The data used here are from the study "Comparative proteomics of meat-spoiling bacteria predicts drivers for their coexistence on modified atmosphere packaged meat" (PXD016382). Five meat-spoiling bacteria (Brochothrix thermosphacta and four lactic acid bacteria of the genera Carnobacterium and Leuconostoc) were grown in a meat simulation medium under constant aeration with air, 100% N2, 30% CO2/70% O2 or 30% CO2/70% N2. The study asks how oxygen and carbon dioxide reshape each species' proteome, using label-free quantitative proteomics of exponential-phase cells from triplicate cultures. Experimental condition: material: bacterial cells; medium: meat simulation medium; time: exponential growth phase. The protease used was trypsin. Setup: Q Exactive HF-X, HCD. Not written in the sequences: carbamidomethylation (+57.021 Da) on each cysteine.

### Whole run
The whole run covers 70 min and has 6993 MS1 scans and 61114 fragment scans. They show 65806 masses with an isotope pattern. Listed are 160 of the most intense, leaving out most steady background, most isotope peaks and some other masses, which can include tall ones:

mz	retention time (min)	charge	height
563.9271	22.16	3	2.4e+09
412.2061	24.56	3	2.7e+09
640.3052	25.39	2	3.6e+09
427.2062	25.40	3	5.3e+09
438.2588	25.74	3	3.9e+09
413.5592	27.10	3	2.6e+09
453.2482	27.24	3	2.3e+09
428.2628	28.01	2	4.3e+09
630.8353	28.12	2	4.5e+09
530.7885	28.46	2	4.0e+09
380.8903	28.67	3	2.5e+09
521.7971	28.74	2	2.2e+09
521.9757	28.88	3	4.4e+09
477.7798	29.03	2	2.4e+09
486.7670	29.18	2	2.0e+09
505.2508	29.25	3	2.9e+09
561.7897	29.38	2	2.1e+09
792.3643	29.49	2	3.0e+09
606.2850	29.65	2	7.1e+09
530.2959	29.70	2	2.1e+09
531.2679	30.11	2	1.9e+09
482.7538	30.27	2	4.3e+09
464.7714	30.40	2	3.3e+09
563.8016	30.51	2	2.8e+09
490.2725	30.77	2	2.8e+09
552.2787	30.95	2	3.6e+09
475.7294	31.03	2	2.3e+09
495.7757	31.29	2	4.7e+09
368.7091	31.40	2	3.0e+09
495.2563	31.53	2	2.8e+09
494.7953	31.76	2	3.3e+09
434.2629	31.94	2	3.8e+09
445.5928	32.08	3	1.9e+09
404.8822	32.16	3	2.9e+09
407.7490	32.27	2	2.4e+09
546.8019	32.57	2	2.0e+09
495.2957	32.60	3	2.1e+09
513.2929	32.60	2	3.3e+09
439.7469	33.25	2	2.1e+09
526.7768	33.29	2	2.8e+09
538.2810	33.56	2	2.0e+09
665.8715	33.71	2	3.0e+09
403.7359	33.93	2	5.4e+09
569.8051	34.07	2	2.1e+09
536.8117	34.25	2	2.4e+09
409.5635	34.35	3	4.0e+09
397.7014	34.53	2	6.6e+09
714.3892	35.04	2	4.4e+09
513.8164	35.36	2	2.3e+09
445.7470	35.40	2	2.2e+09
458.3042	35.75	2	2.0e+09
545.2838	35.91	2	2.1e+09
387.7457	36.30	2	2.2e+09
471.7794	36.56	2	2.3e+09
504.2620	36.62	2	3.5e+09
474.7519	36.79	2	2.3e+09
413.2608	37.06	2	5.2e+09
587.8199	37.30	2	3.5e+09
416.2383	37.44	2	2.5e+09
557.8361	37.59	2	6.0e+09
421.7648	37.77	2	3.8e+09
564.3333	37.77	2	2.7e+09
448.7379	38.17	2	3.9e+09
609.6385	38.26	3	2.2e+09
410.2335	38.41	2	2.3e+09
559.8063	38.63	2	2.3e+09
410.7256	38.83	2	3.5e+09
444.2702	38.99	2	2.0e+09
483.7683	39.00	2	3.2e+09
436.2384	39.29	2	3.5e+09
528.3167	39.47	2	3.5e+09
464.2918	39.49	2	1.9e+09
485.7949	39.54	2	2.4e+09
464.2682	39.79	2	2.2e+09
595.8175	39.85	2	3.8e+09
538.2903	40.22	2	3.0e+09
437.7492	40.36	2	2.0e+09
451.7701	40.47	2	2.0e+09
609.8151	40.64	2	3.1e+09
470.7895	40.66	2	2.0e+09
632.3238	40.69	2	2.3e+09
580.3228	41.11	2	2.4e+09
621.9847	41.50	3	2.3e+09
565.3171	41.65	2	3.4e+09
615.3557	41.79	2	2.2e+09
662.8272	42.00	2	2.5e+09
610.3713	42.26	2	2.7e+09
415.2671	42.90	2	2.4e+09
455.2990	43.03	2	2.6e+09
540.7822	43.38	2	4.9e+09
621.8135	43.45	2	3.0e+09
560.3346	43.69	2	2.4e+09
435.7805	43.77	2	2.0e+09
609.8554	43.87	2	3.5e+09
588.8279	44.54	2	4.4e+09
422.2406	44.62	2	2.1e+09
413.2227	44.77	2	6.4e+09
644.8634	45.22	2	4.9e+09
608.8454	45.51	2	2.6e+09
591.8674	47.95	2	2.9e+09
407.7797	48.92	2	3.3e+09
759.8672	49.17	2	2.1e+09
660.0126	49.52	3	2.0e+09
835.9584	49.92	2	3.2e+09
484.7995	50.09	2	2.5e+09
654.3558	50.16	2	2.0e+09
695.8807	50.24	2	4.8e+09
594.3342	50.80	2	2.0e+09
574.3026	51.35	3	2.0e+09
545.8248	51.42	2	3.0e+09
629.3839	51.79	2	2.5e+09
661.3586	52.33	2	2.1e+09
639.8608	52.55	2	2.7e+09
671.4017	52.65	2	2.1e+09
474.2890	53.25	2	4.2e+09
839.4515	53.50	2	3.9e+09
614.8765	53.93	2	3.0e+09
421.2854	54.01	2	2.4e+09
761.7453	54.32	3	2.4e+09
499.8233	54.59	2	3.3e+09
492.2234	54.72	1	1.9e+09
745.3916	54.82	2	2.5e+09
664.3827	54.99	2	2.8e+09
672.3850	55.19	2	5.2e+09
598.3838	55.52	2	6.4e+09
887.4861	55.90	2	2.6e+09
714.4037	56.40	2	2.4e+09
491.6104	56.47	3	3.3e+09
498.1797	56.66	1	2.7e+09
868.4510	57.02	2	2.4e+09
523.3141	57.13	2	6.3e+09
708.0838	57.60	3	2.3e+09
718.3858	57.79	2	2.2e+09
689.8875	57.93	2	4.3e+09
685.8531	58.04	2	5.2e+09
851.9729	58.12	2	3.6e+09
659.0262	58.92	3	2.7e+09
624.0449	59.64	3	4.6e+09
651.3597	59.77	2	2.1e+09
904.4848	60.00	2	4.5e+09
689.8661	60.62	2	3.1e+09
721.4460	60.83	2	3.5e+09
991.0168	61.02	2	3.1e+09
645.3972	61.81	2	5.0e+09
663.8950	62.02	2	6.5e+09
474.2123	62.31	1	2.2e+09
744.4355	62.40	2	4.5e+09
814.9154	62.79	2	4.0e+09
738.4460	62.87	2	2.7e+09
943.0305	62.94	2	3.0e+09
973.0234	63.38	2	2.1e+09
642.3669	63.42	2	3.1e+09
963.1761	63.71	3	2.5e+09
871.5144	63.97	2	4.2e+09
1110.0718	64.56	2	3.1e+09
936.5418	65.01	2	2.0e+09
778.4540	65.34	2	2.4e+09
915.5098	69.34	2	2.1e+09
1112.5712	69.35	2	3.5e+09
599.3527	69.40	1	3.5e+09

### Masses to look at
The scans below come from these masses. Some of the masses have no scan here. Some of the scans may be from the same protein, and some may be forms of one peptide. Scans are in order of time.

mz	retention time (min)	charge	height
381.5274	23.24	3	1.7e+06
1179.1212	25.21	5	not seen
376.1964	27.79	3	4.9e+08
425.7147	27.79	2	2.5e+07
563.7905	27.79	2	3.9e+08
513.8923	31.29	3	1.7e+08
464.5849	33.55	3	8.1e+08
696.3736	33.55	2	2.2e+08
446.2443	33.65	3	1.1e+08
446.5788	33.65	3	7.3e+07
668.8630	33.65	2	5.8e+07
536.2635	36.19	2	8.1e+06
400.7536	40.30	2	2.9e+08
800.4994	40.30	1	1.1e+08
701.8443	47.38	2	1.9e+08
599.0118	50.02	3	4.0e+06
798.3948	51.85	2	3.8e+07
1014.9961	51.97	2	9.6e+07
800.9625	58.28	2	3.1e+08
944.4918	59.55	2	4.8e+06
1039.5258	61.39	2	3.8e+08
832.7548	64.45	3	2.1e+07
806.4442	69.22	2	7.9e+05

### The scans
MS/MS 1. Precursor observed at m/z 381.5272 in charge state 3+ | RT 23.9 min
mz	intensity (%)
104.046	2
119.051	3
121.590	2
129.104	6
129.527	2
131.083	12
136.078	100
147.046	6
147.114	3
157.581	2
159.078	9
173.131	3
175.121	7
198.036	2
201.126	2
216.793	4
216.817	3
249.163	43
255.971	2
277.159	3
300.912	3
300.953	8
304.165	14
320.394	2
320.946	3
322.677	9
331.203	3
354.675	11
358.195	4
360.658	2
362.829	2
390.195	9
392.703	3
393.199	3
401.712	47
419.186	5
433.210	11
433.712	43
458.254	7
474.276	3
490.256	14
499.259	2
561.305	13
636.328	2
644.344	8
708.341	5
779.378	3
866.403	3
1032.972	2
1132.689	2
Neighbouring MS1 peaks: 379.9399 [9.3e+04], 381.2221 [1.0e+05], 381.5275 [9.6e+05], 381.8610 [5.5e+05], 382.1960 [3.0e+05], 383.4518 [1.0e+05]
Putative peptide: YISAM(+15.99)KEER
Chance of being right: 0.99
Source protein: 6-phosphogluconate dehydrogenase, decarboxylating (CKN69_12565, A0A2R8A235)
Peak annotations:
* 136.078 = Y immonium
* 401.712 = y7-CH4SO^2
* 433.712 = y7^2
* 249.163 = a2
* 304.165 = y2
* 490.256 = y8^2
* 561.305 = y4
* 131.083 = SA-CO internal
* 433.210 = y3
* 354.675 = y5^2
* 322.677 = y5-CH4SO^2
* 390.195 = y6^2
* 159.078 = SA internal
* 644.344 = y5-CH4SO
* 175.121 = y1
* 458.254 = y8-CH4SO^2
* 708.341 = y5
* 358.195 = y6-CH4SO^2
* 866.403 = y7
* 277.159 = b2
* 779.378 = y6
* 173.131 = IS-CO internal
* 201.126 = IS internal

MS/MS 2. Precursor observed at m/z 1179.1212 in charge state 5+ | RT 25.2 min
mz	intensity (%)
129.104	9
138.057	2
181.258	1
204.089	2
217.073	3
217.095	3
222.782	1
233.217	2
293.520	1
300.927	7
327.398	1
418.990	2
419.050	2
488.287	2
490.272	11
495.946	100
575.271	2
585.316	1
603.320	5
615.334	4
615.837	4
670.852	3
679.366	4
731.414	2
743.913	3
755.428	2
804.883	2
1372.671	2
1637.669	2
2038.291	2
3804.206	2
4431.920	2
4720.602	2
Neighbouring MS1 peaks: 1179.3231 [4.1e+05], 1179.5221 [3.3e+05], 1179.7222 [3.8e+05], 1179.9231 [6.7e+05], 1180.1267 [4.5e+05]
Putative peptide: no peptide assigned

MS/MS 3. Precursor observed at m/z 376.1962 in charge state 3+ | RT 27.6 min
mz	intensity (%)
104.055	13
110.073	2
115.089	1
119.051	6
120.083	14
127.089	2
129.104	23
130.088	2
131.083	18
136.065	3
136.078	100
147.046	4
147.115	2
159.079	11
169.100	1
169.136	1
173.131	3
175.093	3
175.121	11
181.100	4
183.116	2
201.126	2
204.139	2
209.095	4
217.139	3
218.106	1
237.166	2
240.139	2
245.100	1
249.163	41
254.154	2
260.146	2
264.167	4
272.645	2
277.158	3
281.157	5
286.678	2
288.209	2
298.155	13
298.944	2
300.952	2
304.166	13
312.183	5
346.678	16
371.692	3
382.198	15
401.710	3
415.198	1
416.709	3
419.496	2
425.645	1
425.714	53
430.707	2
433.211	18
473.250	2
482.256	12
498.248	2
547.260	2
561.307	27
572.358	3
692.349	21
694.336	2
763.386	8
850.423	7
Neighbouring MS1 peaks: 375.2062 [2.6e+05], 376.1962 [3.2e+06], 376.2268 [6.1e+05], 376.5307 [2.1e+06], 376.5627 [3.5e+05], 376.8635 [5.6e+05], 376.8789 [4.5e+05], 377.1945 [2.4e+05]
Compared with scan 1, the neutral mass is about 15.99 Da lighter. Recurring here: that scan's b2, y1, y2, y3 and y4. Shifted by that mass, divided by the ion's charge: scan 1's y5 to 692.349, y5^2 to 346.678, y6 to 763.386, y6^2 to 382.198, y7 to 850.423.
Putative peptide: YISAMKEER
Chance of being right: 0.99
Source protein: 6-phosphogluconate dehydrogenase, decarboxylating (CKN69_12565, A0A2R8A235)
Peak annotations:
* 136.078 = Y immonium
* 425.714 = y7^2
* 249.163 = a2
* 561.307 = y4
* 692.349 = y5
* 433.211 = y3
* 131.083 = SA-CO internal
* 346.678 = y5^2
* 382.198 = y6^2
* 104.055 = M immonium
* 304.166 = y2
* 482.256 = y8^2
* 175.121 = y1
* 159.079 = SA internal
* 763.386 = y6
* 850.423 = y7
* 281.157 = y4^2
* 416.709 = y7-H2O^2
* 277.158 = b2
* 173.131 = IS-CO internal
* 183.116 = IS-H2O internal
* 201.126 = IS internal
* 260.146 = MK internal
* 473.250 = y8-H2O^2
* 272.645 = y4-NH3^2
* 415.198 = y3-H2O

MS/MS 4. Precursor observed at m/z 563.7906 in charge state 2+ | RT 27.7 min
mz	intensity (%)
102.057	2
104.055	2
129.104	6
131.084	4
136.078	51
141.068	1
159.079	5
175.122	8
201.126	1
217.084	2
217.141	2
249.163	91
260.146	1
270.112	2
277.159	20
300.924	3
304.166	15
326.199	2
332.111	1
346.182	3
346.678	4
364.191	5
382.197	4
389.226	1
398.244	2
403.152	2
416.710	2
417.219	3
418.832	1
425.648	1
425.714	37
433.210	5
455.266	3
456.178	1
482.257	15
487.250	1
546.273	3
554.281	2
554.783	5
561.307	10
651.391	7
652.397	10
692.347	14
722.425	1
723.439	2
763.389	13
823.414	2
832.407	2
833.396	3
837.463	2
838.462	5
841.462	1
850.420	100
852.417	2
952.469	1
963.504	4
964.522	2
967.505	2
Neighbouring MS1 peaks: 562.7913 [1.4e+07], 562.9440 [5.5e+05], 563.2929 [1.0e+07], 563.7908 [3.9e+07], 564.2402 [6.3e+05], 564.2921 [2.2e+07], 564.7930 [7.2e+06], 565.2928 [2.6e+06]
Same neutral mass as scan 3, in a different charge state and at about the same time. Shared peaks include that scan's y4, y5, y5^2, y6, y6^2, y7, y7^2 and y8^2.
Putative peptide: YISAMKEER
Chance of being right: 0.99
Source protein: 6-phosphogluconate dehydrogenase, decarboxylating (CKN69_12565, A0A2R8A235)
Peak annotations:
* 850.420 = y7
* 249.163 = a2
* 136.078 = Y immonium
* 425.714 = y7^2
* 277.159 = b2
* 304.166 = y2
* 482.257 = y8^2
* 692.347 = y5
* 763.389 = y6
* 561.307 = y4
* 175.122 = y1
* 554.783 = p-H2O^2
* 433.210 = y3
* 364.191 = b3
* 346.678 = y5^2
* 963.504 = y8
* 382.197 = y6^2
* 417.219 = b4-H2O
* 833.396 = y7-NH3
* 346.182 = b3-H2O
* 832.407 = y7-H2O
* 102.057 = E immonium
* 104.055 = M immonium
* 823.414 = b7
* 416.710 = y7-H2O^2
* 201.126 = IS internal
* 260.146 = MK internal
Probable co-eluting peptide: ASEDAPVGPGPK (2+, m/z 562.79): b2 159.079, y4 398.244, b4 403.152, y5 455.266, y7 651.391, y8 722.425, y9 837.463

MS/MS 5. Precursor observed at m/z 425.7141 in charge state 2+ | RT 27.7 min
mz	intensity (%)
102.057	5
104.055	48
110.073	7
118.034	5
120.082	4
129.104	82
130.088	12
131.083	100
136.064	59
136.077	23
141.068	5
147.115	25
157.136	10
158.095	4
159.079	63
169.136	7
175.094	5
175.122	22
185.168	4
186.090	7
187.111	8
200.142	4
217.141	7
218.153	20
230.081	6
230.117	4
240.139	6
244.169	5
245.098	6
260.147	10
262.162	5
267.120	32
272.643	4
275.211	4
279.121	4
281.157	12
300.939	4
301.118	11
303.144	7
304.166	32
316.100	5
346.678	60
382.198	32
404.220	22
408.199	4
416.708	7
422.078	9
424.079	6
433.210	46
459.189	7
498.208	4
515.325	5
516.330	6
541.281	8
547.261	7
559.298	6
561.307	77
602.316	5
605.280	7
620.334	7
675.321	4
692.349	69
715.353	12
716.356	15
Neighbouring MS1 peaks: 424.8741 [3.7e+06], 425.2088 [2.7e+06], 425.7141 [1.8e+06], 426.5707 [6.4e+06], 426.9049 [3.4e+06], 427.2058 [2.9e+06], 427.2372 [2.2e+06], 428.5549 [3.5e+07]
Against scan 4, this peptide measures about 276.15 Da lighter. The two peak together, so the shorter may have broken off the longer in the ion source. Shared peaks include scan 4's y1, y2, y3, y4, y5, y5^2 and y6^2. Shifted by that mass: that scan's b7 to 547.261 (b5 here).
Putative peptide: SAMKEER
Chance of being right: 0.99
Source protein: 6-phosphogluconate dehydrogenase, decarboxylating (CKN69_12565, A0A2R8A235)
Peak annotations:
* 131.083 = a2
* 561.307 = y4
* 692.349 = y5
* 159.079 = b2
* 346.678 = y5^2
* 104.055 = M immonium
* 433.210 = y3
* 382.198 = y6^2
* 304.166 = y2
* 175.122 = y1
* 281.157 = y4^2
* 260.147 = MK internal
* 416.708 = p-H2O^2
* 547.261 = b5
* 102.057 = E immonium
* 141.068 = b2-H2O
* 272.643 = y4-NH3^2
* 158.095 = y1-NH3
* 675.321 = y5-NH3

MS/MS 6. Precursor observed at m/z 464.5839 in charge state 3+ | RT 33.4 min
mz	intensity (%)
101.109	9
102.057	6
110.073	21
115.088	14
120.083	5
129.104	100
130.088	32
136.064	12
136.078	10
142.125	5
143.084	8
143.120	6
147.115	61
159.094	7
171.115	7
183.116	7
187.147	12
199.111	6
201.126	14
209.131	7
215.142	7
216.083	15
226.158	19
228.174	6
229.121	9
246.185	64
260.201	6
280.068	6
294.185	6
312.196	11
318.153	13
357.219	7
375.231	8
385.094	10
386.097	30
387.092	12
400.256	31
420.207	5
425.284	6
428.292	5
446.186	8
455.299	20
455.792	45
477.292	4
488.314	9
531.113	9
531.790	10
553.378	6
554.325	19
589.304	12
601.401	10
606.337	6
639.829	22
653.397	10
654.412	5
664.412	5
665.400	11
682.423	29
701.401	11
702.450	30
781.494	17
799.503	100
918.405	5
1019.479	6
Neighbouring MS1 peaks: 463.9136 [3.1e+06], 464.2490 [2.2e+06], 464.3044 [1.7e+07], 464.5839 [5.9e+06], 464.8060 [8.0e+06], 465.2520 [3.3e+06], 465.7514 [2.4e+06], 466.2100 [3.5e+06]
Putative peptide: ITDAYDREPALK
Chance of being right: 0.99
Source protein: 6-phosphogluconate dehydrogenase, decarboxylating (CKN69_12565, A0A2R8A235)
Peak annotations:
* 129.104 = y1-H2O
* 147.115 = y1
* 130.088 = y1-NH3
* 639.829 = y11^2
* 187.147 = a2
* 589.304 = y10^2
* 531.790 = y9^2
* 136.078 = Y immonium
* 101.109 = K immonium
* 215.142 = b2
* 102.057 = E immonium
* 260.201 = y2
* 428.292 = y4
Probable co-eluting peptide: KPTLIEVK (2+, m/z 464.30): b2 226.158, y2 246.185, y3 375.231, y4 488.314, b5 553.378, y5 601.401, b6 682.423, y6 702.450, b7 781.494, y7 799.503

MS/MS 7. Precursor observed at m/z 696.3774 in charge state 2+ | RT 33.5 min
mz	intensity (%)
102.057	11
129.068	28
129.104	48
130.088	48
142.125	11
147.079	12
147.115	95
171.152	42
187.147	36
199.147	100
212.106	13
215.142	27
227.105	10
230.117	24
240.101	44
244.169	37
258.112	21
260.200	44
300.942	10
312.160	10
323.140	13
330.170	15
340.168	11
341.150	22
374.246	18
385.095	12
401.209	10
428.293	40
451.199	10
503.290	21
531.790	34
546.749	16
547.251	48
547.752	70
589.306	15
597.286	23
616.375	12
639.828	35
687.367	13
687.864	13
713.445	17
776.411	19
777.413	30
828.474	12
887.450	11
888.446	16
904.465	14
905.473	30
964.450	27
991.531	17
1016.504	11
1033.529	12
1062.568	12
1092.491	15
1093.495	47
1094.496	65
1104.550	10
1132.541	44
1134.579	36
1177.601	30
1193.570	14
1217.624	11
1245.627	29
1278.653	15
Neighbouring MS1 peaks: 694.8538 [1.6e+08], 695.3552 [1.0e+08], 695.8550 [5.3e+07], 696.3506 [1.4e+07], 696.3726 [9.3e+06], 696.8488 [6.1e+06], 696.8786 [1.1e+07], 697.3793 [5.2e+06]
Same neutral mass as scan 6, in a different charge state and at about the same time. Recurring here: scan 6's b2, y1, y2, y4, y9^2, y10^2 and y11^2.
Putative peptide: ITDAYDREPALK
Chance of being right: 0.90
Source protein: 6-phosphogluconate dehydrogenase, decarboxylating (CKN69_12565, A0A2R8A235)
Peak annotations:
* 147.115 = y1
* 129.104 = y1-H2O
* 130.088 = y1-NH3
* 260.200 = y2
* 1132.541 = b10
* 428.293 = y4
* 187.147 = a2
* 639.828 = y11^2
* 531.790 = y9^2
* 1177.601 = y10
* 1245.627 = b11
* 964.450 = b8
* 215.142 = b2
* 991.531 = y8
* 713.445 = y6
* 589.306 = y10^2
* 330.170 = b3
* 1278.653 = y11
* 687.864 = p-NH3^2
* 687.367 = p-H2O^2
* 1062.568 = y9
* 828.474 = y7
* 102.057 = E immonium
* 401.209 = b4
* 312.160 = b3-H2O
* 1104.550 = a10

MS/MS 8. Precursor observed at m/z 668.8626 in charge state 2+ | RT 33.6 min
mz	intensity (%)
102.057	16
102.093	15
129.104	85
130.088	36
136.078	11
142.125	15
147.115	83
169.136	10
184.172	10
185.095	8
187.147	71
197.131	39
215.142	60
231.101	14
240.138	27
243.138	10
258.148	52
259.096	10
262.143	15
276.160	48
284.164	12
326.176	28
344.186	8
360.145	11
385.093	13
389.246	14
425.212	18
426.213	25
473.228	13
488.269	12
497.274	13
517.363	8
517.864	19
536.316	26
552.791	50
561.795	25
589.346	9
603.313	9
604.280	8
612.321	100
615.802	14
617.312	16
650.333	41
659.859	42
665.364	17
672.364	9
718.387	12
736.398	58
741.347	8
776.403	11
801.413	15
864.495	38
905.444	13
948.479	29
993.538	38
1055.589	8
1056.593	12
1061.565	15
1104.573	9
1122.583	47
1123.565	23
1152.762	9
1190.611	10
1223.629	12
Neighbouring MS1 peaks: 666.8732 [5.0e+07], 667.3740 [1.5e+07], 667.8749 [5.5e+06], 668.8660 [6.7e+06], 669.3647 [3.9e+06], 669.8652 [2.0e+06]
Putative peptide: LTEEKAEFIEK
Chance of being right: 0.99
Source protein: 6-phosphogluconate dehydrogenase, decarboxylating (CKN69_12565, A0A2R8A235)
Peak annotations:
* 612.321 = y10^2
* 129.104 = y1-H2O
* 147.115 = y1
* 187.147 = a2
* 215.142 = b2
* 736.398 = y6
* 258.148 = y2-H2O
* 552.791 = y9-H2O^2
* 276.160 = y2
* 1122.583 = y9
* 659.859 = p-H2O^2
* 197.131 = b2-H2O
* 993.538 = y8
* 864.495 = y7
* 130.088 = y1-NH3
* 948.479 = b8
* 326.176 = b3-H2O
* 536.316 = y4
* 561.795 = y9^2
* 665.364 = y5
* 102.057 = E immonium
* 1061.565 = b9
* 801.413 = b7
* 231.101 = TE internal
* 389.246 = y3
* 497.274 = y8^2
* 473.228 = b4
* 1223.629 = y10
* 718.387 = y6-H2O
* 488.269 = y8-H2O^2
* 360.145 = TEE internal
* 1190.611 = b10
* 243.138 = IE internal
* 259.096 = EE internal
* 672.364 = b6
* 603.313 = y10-H2O^2
* 1104.573 = y9-H2O
* 344.186 = b3

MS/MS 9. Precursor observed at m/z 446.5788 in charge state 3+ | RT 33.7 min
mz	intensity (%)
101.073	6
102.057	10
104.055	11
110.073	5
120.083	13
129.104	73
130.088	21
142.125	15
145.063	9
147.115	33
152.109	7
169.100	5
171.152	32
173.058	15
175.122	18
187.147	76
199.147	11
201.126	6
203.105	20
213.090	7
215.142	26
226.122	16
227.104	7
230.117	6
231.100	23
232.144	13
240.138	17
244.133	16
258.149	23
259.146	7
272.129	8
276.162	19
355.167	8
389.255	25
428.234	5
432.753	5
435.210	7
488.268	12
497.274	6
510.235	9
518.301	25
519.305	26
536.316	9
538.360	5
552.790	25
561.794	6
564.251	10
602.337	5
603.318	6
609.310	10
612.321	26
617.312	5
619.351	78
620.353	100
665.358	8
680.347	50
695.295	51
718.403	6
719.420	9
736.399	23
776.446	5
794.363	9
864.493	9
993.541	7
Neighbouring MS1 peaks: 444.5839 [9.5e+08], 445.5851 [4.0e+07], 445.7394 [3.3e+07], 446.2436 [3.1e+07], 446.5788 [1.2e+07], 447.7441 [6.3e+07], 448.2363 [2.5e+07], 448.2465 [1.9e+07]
Putative peptide: LTEEKAEFIEK isolated at M+1
Chance of being right: 0.99
Source protein: 6-phosphogluconate dehydrogenase, decarboxylating (CKN69_12565, A0A2R8A235)
Peak annotations:
* 187.147 = a2
* 129.104 = y1-H2O
* 147.115 = y1
* 519.305 = y4-H2O 13C
* 612.321 = y10^2
* 215.142 = b2
* 552.790 = y9-H2O^2
* 518.301 = y4-H2O
* 258.149 = y2-H2O
* 736.399 = y6
* 130.088 = y1-NH3
* 276.162 = y2
* 120.083 = F immonium
* 488.268 = y8-H2O^2
* 102.057 = E immonium
* 536.316 = y4
* 864.493 = y7
* 665.358 = y5
* 993.541 = y8
* 497.274 = y8^2
* 561.794 = y9^2
* 603.318 = y10-H2O^2
* 432.753 = y7^2

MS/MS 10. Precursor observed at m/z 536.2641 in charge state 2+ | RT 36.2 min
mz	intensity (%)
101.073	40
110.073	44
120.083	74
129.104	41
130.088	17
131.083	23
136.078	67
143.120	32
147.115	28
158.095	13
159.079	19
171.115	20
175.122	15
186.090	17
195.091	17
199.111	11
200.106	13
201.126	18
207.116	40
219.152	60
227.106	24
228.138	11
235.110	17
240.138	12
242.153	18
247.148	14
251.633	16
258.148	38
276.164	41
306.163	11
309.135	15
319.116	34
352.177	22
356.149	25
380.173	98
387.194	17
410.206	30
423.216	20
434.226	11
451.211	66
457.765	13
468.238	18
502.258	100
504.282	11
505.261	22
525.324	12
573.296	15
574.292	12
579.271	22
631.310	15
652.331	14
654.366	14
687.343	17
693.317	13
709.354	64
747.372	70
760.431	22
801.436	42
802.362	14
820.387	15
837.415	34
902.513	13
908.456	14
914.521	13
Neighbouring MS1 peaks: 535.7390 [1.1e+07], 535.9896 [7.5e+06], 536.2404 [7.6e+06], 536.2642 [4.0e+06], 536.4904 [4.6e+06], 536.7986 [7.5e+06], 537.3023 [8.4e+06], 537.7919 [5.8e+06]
Putative peptide: YAQGFAQMR
Chance of being right: 0.99
Source protein: 6-phosphogluconate dehydrogenase, decarboxylating (CKN69_12565, A0A2R8A235)
Peak annotations:
* 120.083 = F immonium
* 136.078 = Y immonium
* 709.354 = y6
* 207.116 = a2
* 101.073 = Q immonium
* 837.415 = y7
* 505.261 = y4
* 235.110 = b2
* 820.387 = y7-NH3
* 175.122 = y1
* 652.331 = y5
* 908.456 = y8
* 158.095 = y1-NH3
* 306.163 = y2
* 434.226 = y3

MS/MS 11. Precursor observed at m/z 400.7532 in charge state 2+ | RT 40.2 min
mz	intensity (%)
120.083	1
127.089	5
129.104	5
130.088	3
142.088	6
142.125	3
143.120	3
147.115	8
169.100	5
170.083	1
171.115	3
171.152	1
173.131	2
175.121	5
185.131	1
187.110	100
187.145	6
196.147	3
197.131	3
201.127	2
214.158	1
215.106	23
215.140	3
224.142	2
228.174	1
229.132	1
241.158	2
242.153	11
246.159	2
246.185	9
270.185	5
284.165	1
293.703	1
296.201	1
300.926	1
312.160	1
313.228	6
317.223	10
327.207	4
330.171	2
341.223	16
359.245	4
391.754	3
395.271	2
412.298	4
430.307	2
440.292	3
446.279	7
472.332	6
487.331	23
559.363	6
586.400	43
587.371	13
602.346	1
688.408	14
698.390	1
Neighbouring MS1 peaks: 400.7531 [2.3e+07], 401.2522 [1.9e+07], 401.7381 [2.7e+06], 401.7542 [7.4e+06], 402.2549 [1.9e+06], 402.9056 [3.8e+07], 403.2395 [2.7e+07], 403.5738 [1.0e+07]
Putative peptide: DVVGIAVK
Chance of being right: 0.99
Source protein: 6-phosphogluconate dehydrogenase, decarboxylating (CKN69_12565, A0A2R8A235)
Peak annotations:
* 187.110 = a2
* 586.400 = y6
* 487.331 = y5
* 215.106 = b2
* 341.223 = VGIA internal
* 242.153 = GIA internal
* 317.223 = y3
* 246.185 = y2
* 147.115 = y1
* 270.185 = VGI internal
* 129.104 = y1-H2O
* 412.298 = y4-H2O
* 130.088 = y1-NH3
* 143.120 = GI-CO internal
* 171.115 = GI internal
* 430.307 = y4
* 293.703 = y6^2
* 228.174 = y2-H2O
* 185.131 = IA internal

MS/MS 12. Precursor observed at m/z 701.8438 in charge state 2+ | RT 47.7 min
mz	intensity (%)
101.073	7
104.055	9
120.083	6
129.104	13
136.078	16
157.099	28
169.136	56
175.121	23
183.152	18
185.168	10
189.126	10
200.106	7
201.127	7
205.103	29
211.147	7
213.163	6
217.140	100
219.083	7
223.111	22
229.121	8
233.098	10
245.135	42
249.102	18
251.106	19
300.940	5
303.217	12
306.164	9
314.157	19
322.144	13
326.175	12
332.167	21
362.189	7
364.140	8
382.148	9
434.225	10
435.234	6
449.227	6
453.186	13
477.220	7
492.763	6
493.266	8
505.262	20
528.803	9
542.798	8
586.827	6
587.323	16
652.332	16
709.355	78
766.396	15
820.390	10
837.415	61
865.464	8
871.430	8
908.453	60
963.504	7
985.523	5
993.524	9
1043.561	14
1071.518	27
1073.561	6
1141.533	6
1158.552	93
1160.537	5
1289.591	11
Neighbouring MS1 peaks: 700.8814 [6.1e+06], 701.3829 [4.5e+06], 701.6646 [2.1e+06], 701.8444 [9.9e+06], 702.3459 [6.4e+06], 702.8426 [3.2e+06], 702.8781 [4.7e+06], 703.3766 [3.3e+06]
Putative peptide: IMSYAQGFAQMR
Chance of being right: 0.50
Not ruled out: LMSYAQGFAQMR (confidence 0.50)
The I/L forms fit the peaks equally well.
Source protein: 6-phosphogluconate dehydrogenase, decarboxylating (CKN69_12565, A0A2R8A235)
Peak annotations (best match):
* 217.140 = a2
* 1158.552 = y10
* 709.355 = y6
* 837.415 = y7
* 908.453 = y8
* 245.135 = b2
* 1071.518 = y9
* 175.121 = y1
* 223.111 = SY-CO internal
* 332.167 = b3
* 505.262 = y4
* 314.157 = b3-H2O
* 251.106 = SY internal
* 136.078 = Y immonium
* 652.332 = y5
* 322.144 = SYA internal
* 453.186 = MSYA internal
* 1289.591 = y11
* 434.225 = y3
* 820.390 = y7-NH3
* 104.055 = M immonium
* 306.164 = y2
* 382.148 = MSY internal
* 364.140 = MSY-H2O internal
* 219.083 = MS internal
* 101.073 = Q immonium
* 200.106 = AQ internal
* 477.220 = b4-H2O
* 1141.533 = y10-NH3
* 120.083 = F immonium

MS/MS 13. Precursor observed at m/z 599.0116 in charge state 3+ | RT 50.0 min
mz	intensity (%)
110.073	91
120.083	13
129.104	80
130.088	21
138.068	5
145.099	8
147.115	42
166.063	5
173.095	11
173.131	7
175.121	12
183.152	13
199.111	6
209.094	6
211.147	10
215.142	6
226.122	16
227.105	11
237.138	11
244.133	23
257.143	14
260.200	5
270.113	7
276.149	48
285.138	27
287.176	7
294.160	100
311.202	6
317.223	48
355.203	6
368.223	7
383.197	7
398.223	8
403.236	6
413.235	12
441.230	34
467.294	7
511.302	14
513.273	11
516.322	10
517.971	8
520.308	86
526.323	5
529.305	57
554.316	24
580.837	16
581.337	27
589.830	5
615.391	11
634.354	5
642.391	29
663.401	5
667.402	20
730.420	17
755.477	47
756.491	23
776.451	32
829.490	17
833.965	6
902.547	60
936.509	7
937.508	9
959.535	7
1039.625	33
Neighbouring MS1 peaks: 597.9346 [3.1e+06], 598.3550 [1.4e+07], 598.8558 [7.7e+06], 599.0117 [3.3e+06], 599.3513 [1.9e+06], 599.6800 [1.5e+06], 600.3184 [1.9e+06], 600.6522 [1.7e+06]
Putative peptide: KDPETGKPIVDVILDR
Chance of being right: 0.99
Source protein: 6-phosphogluconate dehydrogenase, decarboxylating (CKN69_12565, A0A2R8A235)
Peak annotations:
* 1039.625 = y9
* 776.451 = y14^2
* 244.133 = b2
* 730.420 = y6
* 829.490 = y7
* 226.122 = b2-H2O
* 175.121 = y1
* 615.391 = y5
* 513.273 = PETGK internal
* 227.105 = b2-NH3
* 516.322 = y4
* 517.971 = y14^3
* 287.176 = TGK internal
* 833.965 = y15^2
* 403.236 = y3
* 663.401 = y12^2

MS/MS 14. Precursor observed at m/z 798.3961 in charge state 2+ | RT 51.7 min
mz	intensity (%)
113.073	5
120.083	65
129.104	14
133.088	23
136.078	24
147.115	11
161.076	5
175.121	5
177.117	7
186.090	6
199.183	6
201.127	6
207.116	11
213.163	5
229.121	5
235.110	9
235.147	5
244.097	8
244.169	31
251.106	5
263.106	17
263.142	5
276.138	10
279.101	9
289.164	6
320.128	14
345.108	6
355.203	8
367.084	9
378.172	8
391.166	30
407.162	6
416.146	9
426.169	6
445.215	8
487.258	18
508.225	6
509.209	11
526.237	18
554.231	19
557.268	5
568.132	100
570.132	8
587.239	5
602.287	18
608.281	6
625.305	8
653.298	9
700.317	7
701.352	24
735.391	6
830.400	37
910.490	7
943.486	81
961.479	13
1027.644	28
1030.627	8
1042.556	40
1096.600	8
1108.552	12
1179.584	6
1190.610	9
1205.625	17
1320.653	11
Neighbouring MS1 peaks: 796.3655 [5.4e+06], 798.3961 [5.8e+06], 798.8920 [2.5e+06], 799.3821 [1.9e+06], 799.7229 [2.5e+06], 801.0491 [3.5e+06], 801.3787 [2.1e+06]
Putative peptide: AGFDYVLEVDNEPK
Chance of being right: 0.99
Source protein: tRNA-binding protein (CKN69_08360, A0A7Z8CXZ6)
Peak annotations:
* 943.486 = y8
* 120.083 = F immonium
* 1042.556 = y9
* 830.400 = y7
* 244.169 = y2
* 391.166 = b4
* 701.352 = y6
* 136.078 = Y immonium
* 554.231 = b5
* 602.287 = y5
* 526.237 = a5
* 487.258 = y4
* 1205.625 = y10
* 263.106 = FD internal
* 320.128 = GFD internal
* 129.104 = y1-H2O
* 1320.653 = y11
* 147.115 = y1
* 276.138 = b3
* 653.298 = b6
* 235.110 = FD-CO internal
* 279.101 = DY internal
* 625.305 = a6
* 244.097 = NE internal
* 355.203 = y3-H2O
* 378.172 = DYV internal
* 201.127 = EV-CO internal
* 426.169 = FDY internal
* 235.147 = YV-CO internal
* 251.106 = DY-CO internal
* 229.121 = EV internal
* 213.163 = VL internal
* 263.142 = YV internal

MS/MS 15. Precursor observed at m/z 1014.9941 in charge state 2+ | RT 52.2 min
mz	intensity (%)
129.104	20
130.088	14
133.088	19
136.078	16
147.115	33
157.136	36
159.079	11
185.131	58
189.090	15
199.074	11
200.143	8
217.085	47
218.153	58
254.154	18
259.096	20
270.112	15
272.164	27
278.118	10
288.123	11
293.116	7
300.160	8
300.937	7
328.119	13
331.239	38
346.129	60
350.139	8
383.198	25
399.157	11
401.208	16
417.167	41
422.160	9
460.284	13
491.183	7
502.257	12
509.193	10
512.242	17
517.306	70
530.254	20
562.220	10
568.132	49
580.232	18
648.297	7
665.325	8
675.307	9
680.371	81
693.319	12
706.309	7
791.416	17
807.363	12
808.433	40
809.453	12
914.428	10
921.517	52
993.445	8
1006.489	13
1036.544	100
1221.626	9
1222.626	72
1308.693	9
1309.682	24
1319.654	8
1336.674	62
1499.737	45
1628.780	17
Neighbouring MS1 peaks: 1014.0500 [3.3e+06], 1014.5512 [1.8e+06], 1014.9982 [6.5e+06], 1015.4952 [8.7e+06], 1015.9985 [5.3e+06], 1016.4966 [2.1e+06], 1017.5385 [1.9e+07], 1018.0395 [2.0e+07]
Putative peptide: IASEEYNWDLQYGEIAK
Chance of being right: 0.99
Source protein: 6-phosphogluconate dehydrogenase, decarboxylating (CKN69_12565, A0A2R8A235)
Peak annotations:
* 1036.544 = y9
* 680.371 = y6
* 1222.626 = y10
* 517.306 = y5
* 1336.674 = y11
* 346.129 = SEE internal
* 185.131 = b2
* 218.153 = y2
* 921.517 = y8
* 217.085 = SE internal
* 1499.737 = y12
* 417.167 = ASEE internal
* 808.433 = y7
* 331.239 = y3
* 157.136 = a2
* 147.115 = y1
* 272.164 = b3
* 383.198 = b4-H2O
* 129.104 = y1-H2O
* 259.096 = EE internal
* 530.254 = b5
* 254.154 = b3-H2O
* 1628.780 = y13
* 512.242 = b5-H2O
* 401.208 = b4
* 136.078 = Y immonium
* 270.112 = ASE-H2O internal
* 189.090 = SE-CO internal
* 130.088 = y1-NH3
* 328.119 = SEE-H2O internal
* 1006.489 = p-NH3^2
* 460.284 = y4
* 502.257 = a5
* 693.319 = b6
* 807.363 = b7
* 159.079 = AS internal
* 288.123 = ASE internal
* 199.074 = SE-H2O internal
* 914.428 = y15-NH3^2
* 509.193 = SEEY internal
* 278.118 = YN internal
* 422.160 = EEY internal
* 675.307 = b6-H2O
* 665.325 = a6
* 300.160 = GEI internal
* 993.445 = b8
* 1319.654 = y11-NH3
* 350.139 = YGE internal
* 200.143 = y2-H2O
* 293.116 = EY internal

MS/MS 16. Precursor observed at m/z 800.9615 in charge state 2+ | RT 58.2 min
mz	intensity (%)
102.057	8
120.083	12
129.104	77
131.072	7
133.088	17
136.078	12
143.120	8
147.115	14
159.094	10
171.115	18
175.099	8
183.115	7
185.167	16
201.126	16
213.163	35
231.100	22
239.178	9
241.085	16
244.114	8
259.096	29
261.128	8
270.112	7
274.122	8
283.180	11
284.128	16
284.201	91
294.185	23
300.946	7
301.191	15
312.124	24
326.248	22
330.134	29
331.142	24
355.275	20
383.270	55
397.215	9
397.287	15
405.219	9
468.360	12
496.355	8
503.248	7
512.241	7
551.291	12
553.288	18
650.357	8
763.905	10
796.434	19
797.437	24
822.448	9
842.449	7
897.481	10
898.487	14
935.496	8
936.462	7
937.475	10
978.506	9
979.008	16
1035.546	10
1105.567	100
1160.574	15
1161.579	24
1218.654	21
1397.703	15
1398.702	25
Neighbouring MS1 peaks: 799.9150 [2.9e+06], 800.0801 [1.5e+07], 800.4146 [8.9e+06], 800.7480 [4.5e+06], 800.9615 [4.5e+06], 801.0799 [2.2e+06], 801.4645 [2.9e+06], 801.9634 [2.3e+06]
Putative peptide: GILVLPADATVGEAFK
Chance of being right: 0.99
Source protein: tRNA-binding protein (CKN69_08360, A0A7Z8CXZ6)
Peak annotations:
* 1105.567 = y11
* 284.201 = b3
* 129.104 = y1-H2O
* 383.270 = b4
* 294.185 = y2
* 326.248 = ILV internal
* 1218.654 = y12
* 355.275 = a4
* 171.115 = b2
* 553.288 = y11^2
* 284.128 = PAD internal
* 147.115 = y1
* 120.083 = F immonium
* 551.291 = y5
* 468.360 = a5
* 937.475 = y9
* 397.215 = LPAD internal
* 822.448 = y8
* 143.120 = a2
* 496.355 = b5
* 650.357 = y6
* 102.057 = E immonium

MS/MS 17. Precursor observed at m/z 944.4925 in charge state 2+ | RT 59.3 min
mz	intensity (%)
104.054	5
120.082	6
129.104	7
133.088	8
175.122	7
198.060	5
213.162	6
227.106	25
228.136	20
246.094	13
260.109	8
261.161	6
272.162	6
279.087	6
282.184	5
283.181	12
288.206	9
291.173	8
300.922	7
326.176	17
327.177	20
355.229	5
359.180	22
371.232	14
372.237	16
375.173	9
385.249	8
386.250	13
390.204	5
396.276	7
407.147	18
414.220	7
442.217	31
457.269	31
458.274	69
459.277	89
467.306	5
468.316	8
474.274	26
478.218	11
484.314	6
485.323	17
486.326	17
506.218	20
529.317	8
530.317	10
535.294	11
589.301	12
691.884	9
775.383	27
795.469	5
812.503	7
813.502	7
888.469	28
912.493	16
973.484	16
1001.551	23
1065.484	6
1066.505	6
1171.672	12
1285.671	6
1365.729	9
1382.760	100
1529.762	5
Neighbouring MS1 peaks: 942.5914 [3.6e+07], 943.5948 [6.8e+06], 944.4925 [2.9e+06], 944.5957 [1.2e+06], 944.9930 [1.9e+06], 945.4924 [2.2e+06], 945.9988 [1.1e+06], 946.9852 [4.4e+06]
Putative peptide: VGAMM(+15.99)PNGLIIWDGELR
Chance of being right: 0.70
Not ruled out: VGAM(+15.99)MPNGLIIWDGELR (confidence 0.30)
Too few site-determining ions to place the modification firmly.
Source protein: tRNA-binding protein (CKN69_08360, A0A7Z8CXZ6)
Peak annotations (best match):
* 1382.760 = y12
* 442.217 = b5-CH4SO
* 888.469 = y7
* 775.383 = y6
* 474.274 = y4
* 1001.551 = y8
* 359.180 = b4
* 228.136 = b3
* 506.218 = b5
* 407.147 = GAMM(+15.99) internal
* 912.493 = p-CH4SO^2
* 1171.672 = y10
* 589.301 = y5
* 478.218 = a5
* 288.206 = y2
* 691.884 = y12^2
* 1365.729 = y12-NH3
* 260.109 = GAM internal
* 175.122 = y1
* 129.104 = a2
* 104.054 = M immonium

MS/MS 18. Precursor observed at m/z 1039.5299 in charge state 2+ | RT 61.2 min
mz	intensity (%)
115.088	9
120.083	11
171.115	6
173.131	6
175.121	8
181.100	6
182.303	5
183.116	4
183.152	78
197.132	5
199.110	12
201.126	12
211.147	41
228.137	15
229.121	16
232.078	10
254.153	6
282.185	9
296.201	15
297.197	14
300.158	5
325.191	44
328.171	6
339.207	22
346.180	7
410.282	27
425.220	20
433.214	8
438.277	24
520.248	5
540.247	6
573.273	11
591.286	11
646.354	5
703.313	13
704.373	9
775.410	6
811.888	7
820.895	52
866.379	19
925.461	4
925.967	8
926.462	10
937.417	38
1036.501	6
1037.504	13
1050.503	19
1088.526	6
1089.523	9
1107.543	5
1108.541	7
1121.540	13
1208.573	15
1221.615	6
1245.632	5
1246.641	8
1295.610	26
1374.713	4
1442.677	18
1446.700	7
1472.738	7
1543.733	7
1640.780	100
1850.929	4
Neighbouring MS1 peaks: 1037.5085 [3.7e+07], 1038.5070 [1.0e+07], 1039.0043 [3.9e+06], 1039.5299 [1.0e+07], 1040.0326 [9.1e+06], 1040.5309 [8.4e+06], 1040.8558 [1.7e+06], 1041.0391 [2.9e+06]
Putative peptide: AGVPIPTFSSAIAYYDSYR
Chance of being right: 0.99
Source protein: 6-phosphogluconate dehydrogenase, decarboxylating (CKN69_12565, A0A2R8A235)
Peak annotations:
* 1640.780 = y14
* 183.152 = PI-CO internal
* 820.895 = y14^2
* 325.191 = b4
* 211.147 = PI internal
* 937.417 = y7
* 410.282 = a5
* 1295.610 = y11
* 438.277 = b5
* 425.220 = y3
* 1050.503 = y8
* 866.379 = y6
* 1442.677 = y12
* 1208.573 = y10
* 228.137 = b3
* 297.197 = a4
* 703.313 = y5
* 1121.540 = y9
* 199.110 = PT internal
* 120.083 = F immonium
* 591.286 = PTFSSA internal
* 926.462 = y16^2 13C
* 175.121 = y1
* 433.214 = PTFS internal
* 925.967 = y16^2
* 1543.733 = y13
* 811.888 = y14-H2O^2
* 346.180 = PTF internal
* 328.171 = PTF-H2O internal
* 171.115 = PT-CO internal
* 540.247 = y4
* 254.153 = GVP internal
* 181.100 = PT-H2O internal
* 520.248 = PTFSS internal
* 197.132 = VP internal
* 1850.929 = y16

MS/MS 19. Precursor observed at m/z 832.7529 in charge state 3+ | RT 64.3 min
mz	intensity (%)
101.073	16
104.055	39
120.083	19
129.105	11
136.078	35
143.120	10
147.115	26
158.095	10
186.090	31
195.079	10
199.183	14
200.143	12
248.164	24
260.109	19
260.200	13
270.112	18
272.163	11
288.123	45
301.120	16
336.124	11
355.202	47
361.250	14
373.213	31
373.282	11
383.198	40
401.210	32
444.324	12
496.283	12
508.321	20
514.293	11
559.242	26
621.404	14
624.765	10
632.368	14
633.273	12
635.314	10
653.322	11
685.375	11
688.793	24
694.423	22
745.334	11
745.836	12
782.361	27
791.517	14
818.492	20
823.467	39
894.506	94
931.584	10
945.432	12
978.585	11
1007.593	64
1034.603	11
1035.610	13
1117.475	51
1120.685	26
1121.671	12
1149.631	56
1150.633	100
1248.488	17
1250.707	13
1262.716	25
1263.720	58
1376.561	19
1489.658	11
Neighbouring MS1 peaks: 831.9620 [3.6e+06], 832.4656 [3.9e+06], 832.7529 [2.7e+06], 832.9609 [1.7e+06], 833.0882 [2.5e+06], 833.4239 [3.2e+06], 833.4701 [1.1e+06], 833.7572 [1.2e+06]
Putative peptide: MVHN(+0.98)GIEYGDMQLIAESYALLK
Chance of being right: 0.90
Source protein: 6-phosphogluconate dehydrogenase, decarboxylating (CKN69_12565, A0A2R8A235)
Peak annotations:
* 894.506 = y8
* 1007.593 = y9
* 1117.475 = b10
* 288.123 = AES internal
* 823.467 = y7
* 104.055 = M immonium
* 136.078 = Y immonium
* 401.210 = IAES internal
* 782.361 = b7
* 147.115 = y1
* 559.242 = b10^2
* 1120.685 = y10
* 688.793 = b12^2
* 694.423 = y6
* 1376.561 = b12
* 270.112 = AES-H2O internal
* 101.073 = Q immonium
* 260.200 = y2
* 745.836 = b13^2 13C
* 945.432 = b8
* 444.324 = y4
* 745.334 = b13^2
* 336.124 = YGD internal
* 129.105 = y1-H2O
* 653.322 = b6
* 373.282 = y3
* 1489.658 = b13
* 635.314 = b6-H2O
* 624.765 = b11^2

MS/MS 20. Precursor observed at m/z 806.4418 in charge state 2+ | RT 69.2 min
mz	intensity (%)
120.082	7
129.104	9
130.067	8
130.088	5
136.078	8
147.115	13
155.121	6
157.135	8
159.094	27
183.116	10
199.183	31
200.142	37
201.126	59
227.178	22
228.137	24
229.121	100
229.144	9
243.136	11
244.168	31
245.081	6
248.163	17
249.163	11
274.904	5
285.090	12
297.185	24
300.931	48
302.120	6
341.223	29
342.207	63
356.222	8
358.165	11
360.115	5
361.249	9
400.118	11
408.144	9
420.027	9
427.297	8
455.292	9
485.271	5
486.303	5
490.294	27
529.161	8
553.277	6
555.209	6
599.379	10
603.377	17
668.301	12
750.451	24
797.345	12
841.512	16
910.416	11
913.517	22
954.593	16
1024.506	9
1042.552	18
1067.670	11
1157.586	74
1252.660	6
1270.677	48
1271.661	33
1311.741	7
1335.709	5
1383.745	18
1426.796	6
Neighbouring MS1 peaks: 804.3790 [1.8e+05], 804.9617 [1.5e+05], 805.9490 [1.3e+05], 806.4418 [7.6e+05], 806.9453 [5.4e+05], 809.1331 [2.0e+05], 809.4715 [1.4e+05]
Putative peptide: N(+0.98)LLLDEYFIEITK
Chance of being right: 0.95
Source protein: 6-phosphogluconate dehydrogenase, decarboxylating (CKN69_12565, A0A2R8A235)
Peak annotations:
* 229.121 = b2
* 1157.586 = y9
* 342.207 = b3
* 201.126 = a2
* 1270.677 = y10
* 199.183 = LL-CO internal
* 490.294 = y4
* 750.451 = y6
* 227.178 = LL internal
* 913.517 = y7
* 1042.552 = y8
* 1383.745 = y11
* 248.163 = y2
* 603.377 = y5
* 147.115 = y1
* 358.165 = LDE internal
* 243.136 = IE internal
* 455.292 = b4
* 129.104 = y1-H2O
* 408.144 = DEY internal
* 361.249 = y3
* 136.078 = Y immonium
* 356.222 = IEI internal
* 427.297 = a4
* 120.082 = F immonium
* 1252.660 = y10-H2O
* 245.081 = DE internal
* 130.088 = y1-NH3

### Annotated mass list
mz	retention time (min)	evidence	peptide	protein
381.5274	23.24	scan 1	YISAM(+15.99)KEER	6-phosphogluconate dehydrogenase, decarboxylating (A0A2R8A235)
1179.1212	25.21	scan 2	unassigned	-
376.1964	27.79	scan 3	YISAMKEER	6-phosphogluconate dehydrogenase, decarboxylating (A0A2R8A235)
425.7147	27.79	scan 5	SAMKEER	6-phosphogluconate dehydrogenase, decarboxylating (A0A2R8A235)
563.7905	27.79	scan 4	YISAMKEER	6-phosphogluconate dehydrogenase, decarboxylating (A0A2R8A235)
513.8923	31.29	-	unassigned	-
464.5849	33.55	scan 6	ITDAYDREPALK	6-phosphogluconate dehydrogenase, decarboxylating (A0A2R8A235)
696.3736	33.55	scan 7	ITDAYDREPALK	6-phosphogluconate dehydrogenase, decarboxylating (A0A2R8A235)
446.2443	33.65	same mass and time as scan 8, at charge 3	LTEEKAEFIEK	6-phosphogluconate dehydrogenase, decarboxylating (A0A2R8A235)
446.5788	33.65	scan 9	LTEEKAEFIEK isolated at M+1	6-phosphogluconate dehydrogenase, decarboxylating (A0A2R8A235)
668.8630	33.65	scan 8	LTEEKAEFIEK	6-phosphogluconate dehydrogenase, decarboxylating (A0A2R8A235)
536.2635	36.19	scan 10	YAQGFAQMR	6-phosphogluconate dehydrogenase, decarboxylating (A0A2R8A235)
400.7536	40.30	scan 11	DVVGIAVK	6-phosphogluconate dehydrogenase, decarboxylating (A0A2R8A235)
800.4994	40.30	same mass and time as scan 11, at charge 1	DVVGIAVK	6-phosphogluconate dehydrogenase, decarboxylating (A0A2R8A235)
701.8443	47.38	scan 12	IMSYAQGFAQMR (I or L uncertain)	6-phosphogluconate dehydrogenase, decarboxylating (A0A2R8A235)
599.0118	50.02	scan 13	KDPETGKPIVDVILDR	6-phosphogluconate dehydrogenase, decarboxylating (A0A2R8A235)
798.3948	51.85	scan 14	AGFDYVLEVDNEPK	tRNA-binding protein (A0A7Z8CXZ6)
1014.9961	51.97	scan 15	IASEEYNWDLQYGEIAK	6-phosphogluconate dehydrogenase, decarboxylating (A0A2R8A235)
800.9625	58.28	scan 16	GILVLPADATVGEAFK	tRNA-binding protein (A0A7Z8CXZ6)
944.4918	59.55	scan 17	VGAMM(+15.99)PNGLIIWDGELR (site uncertain)	tRNA-binding protein (A0A7Z8CXZ6)
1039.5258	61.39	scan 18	AGVPIPTFSSAIAYYDSYR	6-phosphogluconate dehydrogenase, decarboxylating (A0A2R8A235)
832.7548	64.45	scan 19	MVHN(+0.98)GIEYGDMQLIAESYALLK	6-phosphogluconate dehydrogenase, decarboxylating (A0A2R8A235)
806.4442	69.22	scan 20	N(+0.98)LLLDEYFIEITK	6-phosphogluconate dehydrogenase, decarboxylating (A0A2R8A235)

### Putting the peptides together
- Scans 1, 3, 4, 5, 6, 7, 8, 9, 10, 11, 12, 13, 15, 18, 19 and 20: 12 peptides of 6-phosphogluconate dehydrogenase, decarboxylating (CKN69_12565, A0A2R8A235). These scans cover residues 185-206, 243-258, 290-298, 313-323, 333-361, 377-401 and 409-435 of its 475 residues.
- Scans 14, 16 and 17: 3 peptides of tRNA-binding protein (CKN69_08360, A0A7Z8CXZ6). These scans cover residues 82-95, 146-162 and 186-201 of its 204 residues.